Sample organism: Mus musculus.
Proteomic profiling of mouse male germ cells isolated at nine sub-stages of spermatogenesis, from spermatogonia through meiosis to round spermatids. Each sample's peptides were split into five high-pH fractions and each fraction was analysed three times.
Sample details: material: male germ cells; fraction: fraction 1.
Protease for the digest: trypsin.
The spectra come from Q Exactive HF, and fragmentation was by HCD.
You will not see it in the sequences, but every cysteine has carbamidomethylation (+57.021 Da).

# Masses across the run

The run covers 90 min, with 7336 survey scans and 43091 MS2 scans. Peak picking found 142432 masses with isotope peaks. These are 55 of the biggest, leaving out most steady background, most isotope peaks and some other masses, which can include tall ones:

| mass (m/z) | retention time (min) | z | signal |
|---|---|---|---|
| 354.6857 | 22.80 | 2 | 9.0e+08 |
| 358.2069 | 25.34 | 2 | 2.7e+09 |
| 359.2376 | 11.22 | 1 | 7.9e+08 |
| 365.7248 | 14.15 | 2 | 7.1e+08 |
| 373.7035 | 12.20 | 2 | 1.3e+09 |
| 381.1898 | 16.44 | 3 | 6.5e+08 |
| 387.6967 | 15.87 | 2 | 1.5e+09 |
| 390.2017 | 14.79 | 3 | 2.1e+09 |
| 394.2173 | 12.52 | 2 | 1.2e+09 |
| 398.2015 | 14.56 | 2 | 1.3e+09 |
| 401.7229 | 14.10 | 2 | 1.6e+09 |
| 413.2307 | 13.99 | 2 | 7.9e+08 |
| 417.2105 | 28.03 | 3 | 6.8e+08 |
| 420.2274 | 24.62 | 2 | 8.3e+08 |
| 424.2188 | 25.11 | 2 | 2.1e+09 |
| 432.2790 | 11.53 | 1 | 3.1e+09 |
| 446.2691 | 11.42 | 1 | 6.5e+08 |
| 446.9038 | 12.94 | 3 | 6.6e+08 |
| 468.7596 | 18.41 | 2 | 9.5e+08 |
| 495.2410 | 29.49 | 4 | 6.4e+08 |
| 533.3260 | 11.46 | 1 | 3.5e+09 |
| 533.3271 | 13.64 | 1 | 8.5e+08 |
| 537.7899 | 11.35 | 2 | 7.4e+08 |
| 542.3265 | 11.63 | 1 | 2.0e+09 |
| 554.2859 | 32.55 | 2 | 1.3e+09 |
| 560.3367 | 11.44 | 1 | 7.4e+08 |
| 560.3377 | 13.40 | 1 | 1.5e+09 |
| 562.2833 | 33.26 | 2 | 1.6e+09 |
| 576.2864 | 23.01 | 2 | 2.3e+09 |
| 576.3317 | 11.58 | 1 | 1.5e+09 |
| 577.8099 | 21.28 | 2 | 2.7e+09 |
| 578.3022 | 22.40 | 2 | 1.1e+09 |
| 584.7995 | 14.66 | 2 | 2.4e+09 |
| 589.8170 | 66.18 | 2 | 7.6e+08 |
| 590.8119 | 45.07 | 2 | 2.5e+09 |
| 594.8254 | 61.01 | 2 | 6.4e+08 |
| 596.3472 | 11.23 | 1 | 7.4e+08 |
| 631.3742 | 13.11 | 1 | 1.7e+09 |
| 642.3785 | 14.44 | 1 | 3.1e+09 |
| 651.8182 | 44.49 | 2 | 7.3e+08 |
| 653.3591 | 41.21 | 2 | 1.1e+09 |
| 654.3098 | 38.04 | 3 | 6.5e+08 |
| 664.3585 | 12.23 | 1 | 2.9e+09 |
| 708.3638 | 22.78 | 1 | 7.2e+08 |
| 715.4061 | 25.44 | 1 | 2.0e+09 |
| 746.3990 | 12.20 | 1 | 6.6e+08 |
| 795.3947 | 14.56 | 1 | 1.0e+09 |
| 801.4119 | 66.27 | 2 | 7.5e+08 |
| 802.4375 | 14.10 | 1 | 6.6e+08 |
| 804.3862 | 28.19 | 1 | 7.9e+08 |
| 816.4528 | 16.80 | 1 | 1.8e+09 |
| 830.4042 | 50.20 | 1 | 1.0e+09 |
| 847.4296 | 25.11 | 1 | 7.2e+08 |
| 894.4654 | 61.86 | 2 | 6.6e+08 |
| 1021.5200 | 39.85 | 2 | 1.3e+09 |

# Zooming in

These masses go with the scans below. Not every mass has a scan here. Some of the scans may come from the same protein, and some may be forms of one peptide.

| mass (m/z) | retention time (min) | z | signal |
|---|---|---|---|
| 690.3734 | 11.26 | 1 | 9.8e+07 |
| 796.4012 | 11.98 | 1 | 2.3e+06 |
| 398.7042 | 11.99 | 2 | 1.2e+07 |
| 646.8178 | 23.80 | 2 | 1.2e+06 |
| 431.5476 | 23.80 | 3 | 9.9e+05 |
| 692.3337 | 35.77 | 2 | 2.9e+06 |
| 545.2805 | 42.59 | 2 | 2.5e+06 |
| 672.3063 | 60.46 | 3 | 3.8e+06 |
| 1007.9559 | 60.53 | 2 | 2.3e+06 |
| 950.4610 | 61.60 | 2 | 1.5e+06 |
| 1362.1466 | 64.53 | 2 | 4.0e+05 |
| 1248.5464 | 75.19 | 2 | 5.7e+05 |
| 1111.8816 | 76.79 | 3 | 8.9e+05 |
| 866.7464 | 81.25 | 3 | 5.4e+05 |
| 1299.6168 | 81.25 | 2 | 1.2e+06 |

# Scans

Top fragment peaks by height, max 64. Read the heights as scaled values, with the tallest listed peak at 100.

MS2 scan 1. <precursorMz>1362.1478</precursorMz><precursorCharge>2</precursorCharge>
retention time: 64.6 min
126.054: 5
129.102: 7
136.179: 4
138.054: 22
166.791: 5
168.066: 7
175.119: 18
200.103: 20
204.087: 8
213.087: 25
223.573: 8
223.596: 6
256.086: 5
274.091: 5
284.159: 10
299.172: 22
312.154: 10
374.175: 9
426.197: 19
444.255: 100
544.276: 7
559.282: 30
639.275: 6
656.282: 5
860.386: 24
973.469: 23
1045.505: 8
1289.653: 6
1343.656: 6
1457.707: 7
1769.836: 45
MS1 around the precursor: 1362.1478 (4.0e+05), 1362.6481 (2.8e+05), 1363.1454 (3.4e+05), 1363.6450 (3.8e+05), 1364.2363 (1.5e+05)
Interpreted peaks: 175.12 -> y(1); 200.10 -> b(2); 213.09 -> int PD; 299.17 -> b(3); 312.15 -> int VPD; 426.20 -> int PDVN; 444.26 -> y(4); 559.28 -> y(5); 860.39 -> y(7); 973.47 -> y(8); 1343.66 -> y(11); 1457.71 -> y(12); 1769.84 -> y(15)
Proposed peptides:
1. QAVPDVNTEPSQNEQIIWDDPTAR: 0.90

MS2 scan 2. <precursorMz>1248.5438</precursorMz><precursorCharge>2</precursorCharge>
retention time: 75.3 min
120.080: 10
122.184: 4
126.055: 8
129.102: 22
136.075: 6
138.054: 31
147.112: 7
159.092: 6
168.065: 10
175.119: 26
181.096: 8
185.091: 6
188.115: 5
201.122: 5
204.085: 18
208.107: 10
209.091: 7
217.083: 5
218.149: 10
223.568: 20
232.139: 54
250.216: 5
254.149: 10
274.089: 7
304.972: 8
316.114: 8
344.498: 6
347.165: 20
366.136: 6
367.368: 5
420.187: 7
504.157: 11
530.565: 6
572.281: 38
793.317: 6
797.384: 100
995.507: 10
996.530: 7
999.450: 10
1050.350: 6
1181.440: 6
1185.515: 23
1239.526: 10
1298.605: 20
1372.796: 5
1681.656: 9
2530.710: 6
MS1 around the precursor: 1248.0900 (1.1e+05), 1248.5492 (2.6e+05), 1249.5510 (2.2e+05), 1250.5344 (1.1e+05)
Interpreted peaks: 159.09 -> imm. W; 175.12 -> y(1); 208.11 -> b(2)-H2O; 209.09 -> b(2)-NH3; 232.14 -> y(2); 347.17 -> y(3); 420.19 -> b(4)-H2O; 504.16 -> int PMCD; 572.28 -> y(5); 793.32 -> b(8)-NH3; 797.38 -> y(7); 999.45 -> y(9); 1181.44 -> b(11)-NH3; 1185.52 -> y(10); 1239.53 -> precursor-H2O²⁺; 1298.61 -> y(11)
Proposed peptides:
1. QPPDSGPMCDLLWSDPQPQN[Deamidated]GR: 0.90

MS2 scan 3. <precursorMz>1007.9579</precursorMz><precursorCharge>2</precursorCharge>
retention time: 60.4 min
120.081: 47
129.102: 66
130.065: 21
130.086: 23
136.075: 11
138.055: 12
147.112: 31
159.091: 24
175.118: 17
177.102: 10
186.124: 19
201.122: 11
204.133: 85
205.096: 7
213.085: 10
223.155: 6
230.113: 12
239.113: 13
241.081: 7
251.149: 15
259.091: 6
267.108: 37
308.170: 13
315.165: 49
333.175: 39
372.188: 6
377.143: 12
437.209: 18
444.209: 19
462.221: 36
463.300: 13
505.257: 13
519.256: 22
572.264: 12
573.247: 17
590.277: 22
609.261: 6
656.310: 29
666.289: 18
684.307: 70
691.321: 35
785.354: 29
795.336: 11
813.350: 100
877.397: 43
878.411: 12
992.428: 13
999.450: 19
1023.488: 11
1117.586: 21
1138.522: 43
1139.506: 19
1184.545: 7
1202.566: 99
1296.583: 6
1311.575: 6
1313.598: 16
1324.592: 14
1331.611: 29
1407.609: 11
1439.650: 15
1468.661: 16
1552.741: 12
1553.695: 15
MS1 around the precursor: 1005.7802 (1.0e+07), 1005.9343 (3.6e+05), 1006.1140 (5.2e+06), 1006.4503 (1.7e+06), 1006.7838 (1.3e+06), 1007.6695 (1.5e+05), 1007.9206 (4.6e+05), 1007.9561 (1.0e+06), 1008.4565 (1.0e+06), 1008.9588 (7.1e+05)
Interpreted peaks: 120.08 -> imm. F; 129.10 -> y(1)-H2O; 130.09 -> y(1)-NH3; 147.11 -> y(1); 159.09 -> imm. W; 177.10 -> a(2); 186.12 -> y(2)-H2O; 204.13 -> y(2); 205.10 -> b(2); 223.16 -> int LH-CO; 230.11 -> int TQ; 239.11 -> int HE-CO; 241.08 -> int EE-H2O; 251.15 -> int LH; 259.09 -> int EE; 267.11 -> int HE; 308.17 -> int GLH; 315.17 -> y(3)-H2O; 333.18 -> y(3); 377.14 -> b(4); 437.21 -> int GLHE; 444.21 -> y(4)-H2O; 462.22 -> y(4); 572.26 -> y(5)-H2O; 573.25 -> y(5)-NH3; 590.28 -> y(5); 656.31 -> a(7); 666.29 -> b(7)-H2O; 684.31 -> b(7); 691.32 -> y(6); 785.35 -> a(8); 795.34 -> b(8)-H2O; 813.35 -> b(8); 877.40 -> y(7); 992.43 -> y(8); 999.45 -> precursor-NH3²⁺; 1023.49 -> b(10); 1138.52 -> b(11); 1184.55 -> y(10)-H2O; 1202.57 -> y(10); 1313.60 -> y(11)-H2O; 1324.59 -> b(12); 1331.61 -> y(11); 1468.66 -> y(12); 1553.70 -> b(14)
Proposed peptides:
1. FGGDGLHEPLDWTQEEGK: 0.99

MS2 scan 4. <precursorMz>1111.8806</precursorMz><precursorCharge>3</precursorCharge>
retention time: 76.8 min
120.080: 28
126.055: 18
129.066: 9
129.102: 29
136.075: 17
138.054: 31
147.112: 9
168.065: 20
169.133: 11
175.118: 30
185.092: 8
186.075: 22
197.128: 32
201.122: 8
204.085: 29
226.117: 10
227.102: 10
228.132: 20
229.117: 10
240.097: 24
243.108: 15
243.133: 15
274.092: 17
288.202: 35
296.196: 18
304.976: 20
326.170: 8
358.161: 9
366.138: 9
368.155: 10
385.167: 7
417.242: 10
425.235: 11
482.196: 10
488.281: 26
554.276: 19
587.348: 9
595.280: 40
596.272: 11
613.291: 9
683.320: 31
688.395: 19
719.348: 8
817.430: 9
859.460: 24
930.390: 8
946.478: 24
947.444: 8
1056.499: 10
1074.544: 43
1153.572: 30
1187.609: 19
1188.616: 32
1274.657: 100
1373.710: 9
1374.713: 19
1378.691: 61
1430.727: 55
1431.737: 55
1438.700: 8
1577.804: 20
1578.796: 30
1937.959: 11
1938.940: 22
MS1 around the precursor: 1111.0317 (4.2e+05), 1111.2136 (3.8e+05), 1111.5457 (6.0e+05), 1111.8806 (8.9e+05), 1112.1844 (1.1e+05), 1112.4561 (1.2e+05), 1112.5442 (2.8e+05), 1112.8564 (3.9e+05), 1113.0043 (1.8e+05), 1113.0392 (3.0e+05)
Interpreted peaks: 120.08 -> imm. F; 129.10 -> y(1)-H2O; 147.11 -> y(1); 240.10 -> b(2)-H2O; 368.16 -> b(3)-H2O; 482.20 -> b(4)-H2O; 595.28 -> b(5)-H2O; 596.27 -> b(5)-NH3; 613.29 -> b(5); 719.35 -> y(6); 1153.57 -> y(10); 1378.69 -> y(12); 1937.96 -> y(17)
Proposed peptides:
1. EQQNLVPVVEEEPEFSVPQPSLHDLTQDK as its M+2 isotope: 0.60

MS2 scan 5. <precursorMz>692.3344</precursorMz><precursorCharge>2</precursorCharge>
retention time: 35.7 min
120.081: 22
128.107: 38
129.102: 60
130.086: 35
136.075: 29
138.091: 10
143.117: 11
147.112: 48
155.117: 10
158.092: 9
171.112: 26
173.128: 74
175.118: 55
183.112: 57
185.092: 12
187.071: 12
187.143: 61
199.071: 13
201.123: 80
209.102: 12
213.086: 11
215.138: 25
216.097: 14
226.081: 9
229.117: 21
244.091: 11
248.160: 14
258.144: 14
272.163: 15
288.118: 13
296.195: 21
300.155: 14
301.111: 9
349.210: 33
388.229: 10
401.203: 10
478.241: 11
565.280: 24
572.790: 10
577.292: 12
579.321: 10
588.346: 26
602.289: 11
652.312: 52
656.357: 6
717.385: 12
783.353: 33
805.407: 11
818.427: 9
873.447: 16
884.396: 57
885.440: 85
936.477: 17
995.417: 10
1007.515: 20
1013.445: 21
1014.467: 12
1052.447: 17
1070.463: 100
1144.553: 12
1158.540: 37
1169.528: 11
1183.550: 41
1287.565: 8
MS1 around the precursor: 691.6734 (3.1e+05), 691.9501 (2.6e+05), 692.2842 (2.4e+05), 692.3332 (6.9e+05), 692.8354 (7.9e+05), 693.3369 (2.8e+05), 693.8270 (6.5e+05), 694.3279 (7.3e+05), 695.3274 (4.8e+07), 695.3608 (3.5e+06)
Interpreted peaks: 129.10 -> y(1)-H2O; 130.09 -> y(1)-NH3; 143.12 -> int LG-CO; 147.11 -> y(1); 171.11 -> int LG; 173.13 -> a(2); 183.11 -> b(2)-H2O; 187.07 -> int GE; 187.14 -> int TL-CO; 201.12 -> b(2); 215.14 -> int TL; 248.16 -> y(2); 288.12 -> int GET; 296.20 -> b(3)-H2O; 300.16 -> int LGE; 349.21 -> y(3); 401.20 -> int TLGE; 565.28 -> y(5); 652.31 -> y(6); 783.35 -> y(7); 884.40 -> y(8); 1013.45 -> y(9); 1052.45 -> y(10)-H2O; 1070.46 -> y(10); 1183.55 -> y(11)
Proposed peptides:
1. VTLGETMSSETTK: 0.99

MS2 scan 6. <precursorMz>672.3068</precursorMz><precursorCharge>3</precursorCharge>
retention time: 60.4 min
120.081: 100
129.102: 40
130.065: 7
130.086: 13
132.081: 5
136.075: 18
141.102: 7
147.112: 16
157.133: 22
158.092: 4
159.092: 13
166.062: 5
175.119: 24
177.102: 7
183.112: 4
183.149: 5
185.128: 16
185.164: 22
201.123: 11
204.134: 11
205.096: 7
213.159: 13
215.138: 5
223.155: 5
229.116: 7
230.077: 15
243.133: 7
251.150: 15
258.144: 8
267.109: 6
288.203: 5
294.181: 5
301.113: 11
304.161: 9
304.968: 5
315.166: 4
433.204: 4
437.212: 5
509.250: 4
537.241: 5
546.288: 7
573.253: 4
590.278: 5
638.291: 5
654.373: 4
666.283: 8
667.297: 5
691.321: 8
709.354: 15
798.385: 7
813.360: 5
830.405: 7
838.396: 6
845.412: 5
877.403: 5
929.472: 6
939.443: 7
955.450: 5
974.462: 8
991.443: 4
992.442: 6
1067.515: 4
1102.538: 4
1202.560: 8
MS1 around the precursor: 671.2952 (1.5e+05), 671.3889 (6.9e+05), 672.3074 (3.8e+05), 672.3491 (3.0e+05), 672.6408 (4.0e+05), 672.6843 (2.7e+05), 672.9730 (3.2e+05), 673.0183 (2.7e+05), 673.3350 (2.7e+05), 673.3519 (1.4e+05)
The same neutral mass as scan 3, in a different charge state and at about the same time. Shared peaks include scan 3's b(8), y(1), y(2), y(5), y(6), y(7), y(8) and y(10).
Interpreted peaks: 120.08 -> imm. F; 129.10 -> y(1)-H2O; 130.09 -> y(1)-NH3; 147.11 -> y(1); 159.09 -> imm. W; 177.10 -> a(2); 204.13 -> y(2); 205.10 -> b(2); 230.08 -> int GGD; 315.17 -> y(3)-H2O; 437.21 -> int GLHE; 573.25 -> y(5)-NH3; 590.28 -> y(5); 691.32 -> y(6); 813.36 -> b(8); 877.40 -> y(7); 992.44 -> y(8); 1202.56 -> y(10)
Proposed peptides:
1. FGGDGLHEPLDWTQEEGK: 0.90

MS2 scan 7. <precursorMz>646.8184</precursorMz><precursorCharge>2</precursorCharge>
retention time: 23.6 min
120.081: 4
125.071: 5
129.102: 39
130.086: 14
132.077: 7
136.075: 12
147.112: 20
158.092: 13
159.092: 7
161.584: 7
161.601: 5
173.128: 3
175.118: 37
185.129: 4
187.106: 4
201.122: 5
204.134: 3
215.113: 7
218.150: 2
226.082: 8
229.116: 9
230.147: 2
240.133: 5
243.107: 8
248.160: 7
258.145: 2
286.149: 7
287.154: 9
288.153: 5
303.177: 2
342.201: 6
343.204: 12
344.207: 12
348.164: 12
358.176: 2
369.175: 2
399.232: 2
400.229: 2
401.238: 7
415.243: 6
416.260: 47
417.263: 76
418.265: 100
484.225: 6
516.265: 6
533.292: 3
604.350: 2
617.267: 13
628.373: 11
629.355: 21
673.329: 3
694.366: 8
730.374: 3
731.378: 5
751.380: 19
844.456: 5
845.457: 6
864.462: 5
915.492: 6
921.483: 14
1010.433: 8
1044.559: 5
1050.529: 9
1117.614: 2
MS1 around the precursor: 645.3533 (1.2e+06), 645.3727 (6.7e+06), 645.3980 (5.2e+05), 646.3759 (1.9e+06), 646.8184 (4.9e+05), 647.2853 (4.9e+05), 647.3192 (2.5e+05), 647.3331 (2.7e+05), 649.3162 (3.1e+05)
Interpreted peaks: 158.09 -> y(1)-NH3; 175.12 -> y(1); 215.11 -> a(2); 226.08 -> b(2)-NH3; 243.11 -> b(2); 484.23 -> y(4); 694.37 -> y(6); 751.38 -> y(7); 864.46 -> y(8); 921.48 -> y(9); 1050.53 -> y(10)
Proposed peptides:
1. NQEGLGPIGHDR: 0.99

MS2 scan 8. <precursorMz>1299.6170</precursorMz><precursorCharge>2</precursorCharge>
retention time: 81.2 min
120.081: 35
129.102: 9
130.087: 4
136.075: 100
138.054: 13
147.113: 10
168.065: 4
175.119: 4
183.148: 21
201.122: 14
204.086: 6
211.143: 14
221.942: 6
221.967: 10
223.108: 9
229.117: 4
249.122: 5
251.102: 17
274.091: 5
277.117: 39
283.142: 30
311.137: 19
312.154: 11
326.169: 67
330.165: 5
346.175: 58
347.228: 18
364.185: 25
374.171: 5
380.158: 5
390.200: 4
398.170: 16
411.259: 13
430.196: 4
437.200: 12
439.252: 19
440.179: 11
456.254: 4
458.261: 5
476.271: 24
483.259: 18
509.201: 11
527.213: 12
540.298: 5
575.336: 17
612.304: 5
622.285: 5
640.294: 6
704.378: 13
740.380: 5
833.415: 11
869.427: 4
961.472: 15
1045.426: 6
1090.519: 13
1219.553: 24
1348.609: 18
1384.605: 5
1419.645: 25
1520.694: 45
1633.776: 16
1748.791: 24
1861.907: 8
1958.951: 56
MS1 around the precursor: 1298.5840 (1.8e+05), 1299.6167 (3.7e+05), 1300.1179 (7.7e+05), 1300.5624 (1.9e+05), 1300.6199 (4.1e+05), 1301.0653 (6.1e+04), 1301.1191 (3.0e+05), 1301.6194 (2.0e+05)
Interpreted peaks: 120.08 -> imm. F; 129.10 -> y(1)-H2O; 130.09 -> y(1)-NH3; 136.08 -> imm. Y; 147.11 -> y(1); 183.15 -> int PI-CO; 201.12 -> b(2); 211.14 -> int PI; 223.11 -> int SY-CO; 229.12 -> int ID; 249.12 -> int FE-CO; 251.10 -> int SY; 277.12 -> int FE; 283.14 -> int YF-CO; 311.14 -> int YF; 312.15 -> int DIT-H2O; 326.17 -> int PID; 330.17 -> int DIT; 346.18 -> b(3)-H2O; 347.23 -> y(3); 364.19 -> b(3); 374.17 -> int FEP; 380.16 -> int SYF-H2O; 398.17 -> int SYF; 439.25 -> int PIDI; 440.18 -> int YFE; 458.26 -> y(4)-H2O; 476.27 -> y(4); 527.21 -> int SYFE; 540.30 -> int PIDIT; 575.34 -> y(5); 612.30 -> a(5); 622.29 -> b(5)-H2O; 640.29 -> b(5); 704.38 -> y(6); 833.42 -> y(7); 961.47 -> y(8); 1090.52 -> y(9); 1219.55 -> y(10); 1348.61 -> y(11); 1419.65 -> y(12); 1520.69 -> y(13); 1633.78 -> y(14); 1748.79 -> y(15); 1861.91 -> y(16); 1958.95 -> y(17)
Proposed peptides:
1. LSYFEPIDITAEEEQEEVESLK: 0.99

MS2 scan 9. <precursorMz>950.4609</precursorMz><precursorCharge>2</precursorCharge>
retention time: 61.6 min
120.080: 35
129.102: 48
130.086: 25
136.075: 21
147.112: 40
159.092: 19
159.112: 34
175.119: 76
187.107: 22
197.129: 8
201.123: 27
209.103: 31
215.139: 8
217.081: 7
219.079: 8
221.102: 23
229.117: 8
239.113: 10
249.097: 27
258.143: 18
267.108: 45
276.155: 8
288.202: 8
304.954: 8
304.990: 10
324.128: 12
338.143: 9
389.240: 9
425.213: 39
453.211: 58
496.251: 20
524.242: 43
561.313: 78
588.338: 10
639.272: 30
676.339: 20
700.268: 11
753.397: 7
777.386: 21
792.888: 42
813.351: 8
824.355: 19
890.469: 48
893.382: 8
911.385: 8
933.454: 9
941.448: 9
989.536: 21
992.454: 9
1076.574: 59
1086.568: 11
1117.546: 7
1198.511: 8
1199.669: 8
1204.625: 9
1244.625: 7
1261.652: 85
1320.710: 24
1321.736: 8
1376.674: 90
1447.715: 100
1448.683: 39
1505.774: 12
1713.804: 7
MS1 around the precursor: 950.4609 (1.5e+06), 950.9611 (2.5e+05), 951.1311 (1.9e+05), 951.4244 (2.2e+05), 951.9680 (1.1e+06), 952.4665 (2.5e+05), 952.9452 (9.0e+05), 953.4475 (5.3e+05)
Interpreted peaks: 159.09 -> imm. W; 159.11 -> a(2); 175.12 -> y(1); 187.11 -> b(2); 197.13 -> int LT-H2O; 201.12 -> int SL; 209.10 -> int HA; 215.14 -> int LT; 217.08 -> int TD; 229.12 -> int VE; 239.11 -> int EH-CO; 249.10 -> int EH-H2O; 267.11 -> int EH; 324.13 -> int HAD; 338.14 -> int EHA; 425.21 -> a(4); 453.21 -> b(4); 496.25 -> a(5); 524.24 -> b(5); 561.31 -> y(4); 639.27 -> b(6); 676.34 -> y(5); 777.39 -> y(6); 792.89 -> y(14)²⁺; 824.36 -> b(8); 890.47 -> y(7); 893.38 -> b(9)-H2O; 911.39 -> b(9); 941.45 -> precursor-H2O²⁺; 989.54 -> y(8); 1076.57 -> y(9); 1204.63 -> y(10); 1244.63 -> y(11)-NH3; 1261.65 -> y(11); 1376.67 -> y(12); 1447.72 -> y(13); 1713.80 -> y(15)
Proposed peptides:
1. SVEHADGQSVLTDSLWR: 0.99

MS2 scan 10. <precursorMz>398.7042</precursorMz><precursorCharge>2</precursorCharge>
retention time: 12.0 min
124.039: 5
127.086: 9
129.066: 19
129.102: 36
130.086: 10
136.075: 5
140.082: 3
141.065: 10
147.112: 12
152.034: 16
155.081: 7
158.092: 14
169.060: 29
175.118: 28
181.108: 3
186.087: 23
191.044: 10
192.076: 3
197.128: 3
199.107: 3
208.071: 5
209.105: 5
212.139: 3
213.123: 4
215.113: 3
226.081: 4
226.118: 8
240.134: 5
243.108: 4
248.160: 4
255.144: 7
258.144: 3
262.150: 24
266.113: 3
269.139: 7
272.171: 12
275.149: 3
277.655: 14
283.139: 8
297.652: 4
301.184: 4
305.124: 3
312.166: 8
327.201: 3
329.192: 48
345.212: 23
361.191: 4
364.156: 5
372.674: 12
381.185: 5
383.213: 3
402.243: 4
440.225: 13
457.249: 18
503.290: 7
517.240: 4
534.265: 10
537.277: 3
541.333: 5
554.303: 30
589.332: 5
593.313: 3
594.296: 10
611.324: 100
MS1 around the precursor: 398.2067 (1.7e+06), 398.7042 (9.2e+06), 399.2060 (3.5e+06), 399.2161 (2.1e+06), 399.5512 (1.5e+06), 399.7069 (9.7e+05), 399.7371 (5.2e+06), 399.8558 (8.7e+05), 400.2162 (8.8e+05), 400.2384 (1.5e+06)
Interpreted peaks: 127.09 -> int GP-CO; 155.08 -> int GP; 158.09 -> a(2); 169.06 -> b(2)-NH3; 175.12 -> y(1); 186.09 -> b(2); 215.11 -> a(3); 226.08 -> b(3)-NH3; 226.12 -> int PQ; 243.11 -> b(3); 255.14 -> y(2)-NH3; 269.14 -> y(5)-NH3²⁺; 272.17 -> y(2); 277.66 -> y(5)²⁺; 283.14 -> int QGP; 297.65 -> y(6)-NH3²⁺; 312.17 -> y(3)-NH3; 329.19 -> y(3); 440.23 -> y(4)-NH3; 457.25 -> y(4); 537.28 -> y(5)-NH3; 554.30 -> y(5); 594.30 -> y(6)-NH3; 611.32 -> y(6)
Proposed peptides:
1. GQGPQGPR: 0.99

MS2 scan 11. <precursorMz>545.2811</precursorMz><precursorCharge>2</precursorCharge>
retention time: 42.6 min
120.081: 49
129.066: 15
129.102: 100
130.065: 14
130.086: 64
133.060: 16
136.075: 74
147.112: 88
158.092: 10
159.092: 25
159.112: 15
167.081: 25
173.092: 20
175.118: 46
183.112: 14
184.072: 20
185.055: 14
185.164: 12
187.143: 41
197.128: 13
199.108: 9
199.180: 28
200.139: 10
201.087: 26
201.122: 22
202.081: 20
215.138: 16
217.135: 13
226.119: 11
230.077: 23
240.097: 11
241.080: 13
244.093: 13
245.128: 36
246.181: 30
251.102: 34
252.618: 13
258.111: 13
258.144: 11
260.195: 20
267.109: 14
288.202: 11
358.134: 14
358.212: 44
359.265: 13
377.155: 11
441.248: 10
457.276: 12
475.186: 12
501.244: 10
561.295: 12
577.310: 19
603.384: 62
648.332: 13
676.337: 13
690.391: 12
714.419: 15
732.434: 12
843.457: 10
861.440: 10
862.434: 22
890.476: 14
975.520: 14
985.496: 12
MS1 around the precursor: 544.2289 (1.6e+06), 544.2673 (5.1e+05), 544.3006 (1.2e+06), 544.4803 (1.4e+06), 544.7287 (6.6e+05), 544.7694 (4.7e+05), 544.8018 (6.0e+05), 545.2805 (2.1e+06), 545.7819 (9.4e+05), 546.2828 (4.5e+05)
Interpreted peaks: 120.08 -> imm. F; 129.10 -> y(1)-H2O; 130.09 -> y(1)-NH3; 147.11 -> y(1); 202.08 -> a(2); 230.08 -> b(2); 246.18 -> y(2); 358.13 -> b(3); 358.21 -> int PFL; 359.27 -> y(3); 457.28 -> int PFLV; 603.38 -> y(5); 714.42 -> y(6)-H2O; 732.43 -> y(6); 843.46 -> y(7)-NH3; 975.52 -> y(8)
Proposed peptides:
1. NDQEPFLVK: 0.99

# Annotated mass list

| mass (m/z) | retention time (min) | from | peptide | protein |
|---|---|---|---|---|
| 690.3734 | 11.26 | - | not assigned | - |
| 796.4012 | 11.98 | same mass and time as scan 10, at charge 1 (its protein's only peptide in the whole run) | GQGPQGPR | Prss50 (rests on one peptide) |
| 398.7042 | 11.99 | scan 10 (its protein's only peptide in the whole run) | GQGPQGPR | Prss50 (rests on one peptide) |
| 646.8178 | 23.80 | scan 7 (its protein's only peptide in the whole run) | NQEGLGPIGHDR | Dock9 (or a close relative) (rests on one peptide) |
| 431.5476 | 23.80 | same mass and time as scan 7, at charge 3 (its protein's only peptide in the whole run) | NQEGLGPIGHDR | Dock9 (or a close relative) (rests on one peptide) |
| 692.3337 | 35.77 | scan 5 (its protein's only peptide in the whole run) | VTLGETMSSETTK | Ube3d (rests on one peptide) |
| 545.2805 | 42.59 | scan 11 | NDQEPFLVK | Topbp1 |
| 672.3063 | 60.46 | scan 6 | FGGDGLHEPLDWTQEEGK | Pus1 |
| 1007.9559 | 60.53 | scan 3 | FGGDGLHEPLDWTQEEGK | Pus1 |
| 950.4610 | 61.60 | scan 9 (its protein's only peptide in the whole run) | SVEHADGQSVLTDSLWR | Snx4 (rests on one peptide) |
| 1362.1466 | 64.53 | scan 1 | QAVPDVNTEPSQNEQIIWDDPTAR | Topbp1 |
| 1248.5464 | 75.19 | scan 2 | QPPDSGPMCDLLWSDPQPQN[Deamidated]GR | Ppp5c |
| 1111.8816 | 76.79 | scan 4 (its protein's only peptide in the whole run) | EQQNLVPVVEEEPEFSVPQPSLHDLTQDK as its M+2 isotope (uncertain) | Zfc3h1, if the peptide is right (rests on one peptide) |
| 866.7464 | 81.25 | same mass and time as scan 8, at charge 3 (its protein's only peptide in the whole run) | LSYFEPIDITAEEEQEEVESLK | Pank3 (rests on one peptide) |
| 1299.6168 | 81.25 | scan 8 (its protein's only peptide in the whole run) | LSYFEPIDITAEEEQEEVESLK | Pank3 (rests on one peptide) |

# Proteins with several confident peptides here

- Scans 1 and 11: 2 peptides of DNA topoisomerase 2-binding protein 1 (Topbp1, Q6ZQF0). These scans cover residues 4-12 and 1130-1153 of its 1515 residues.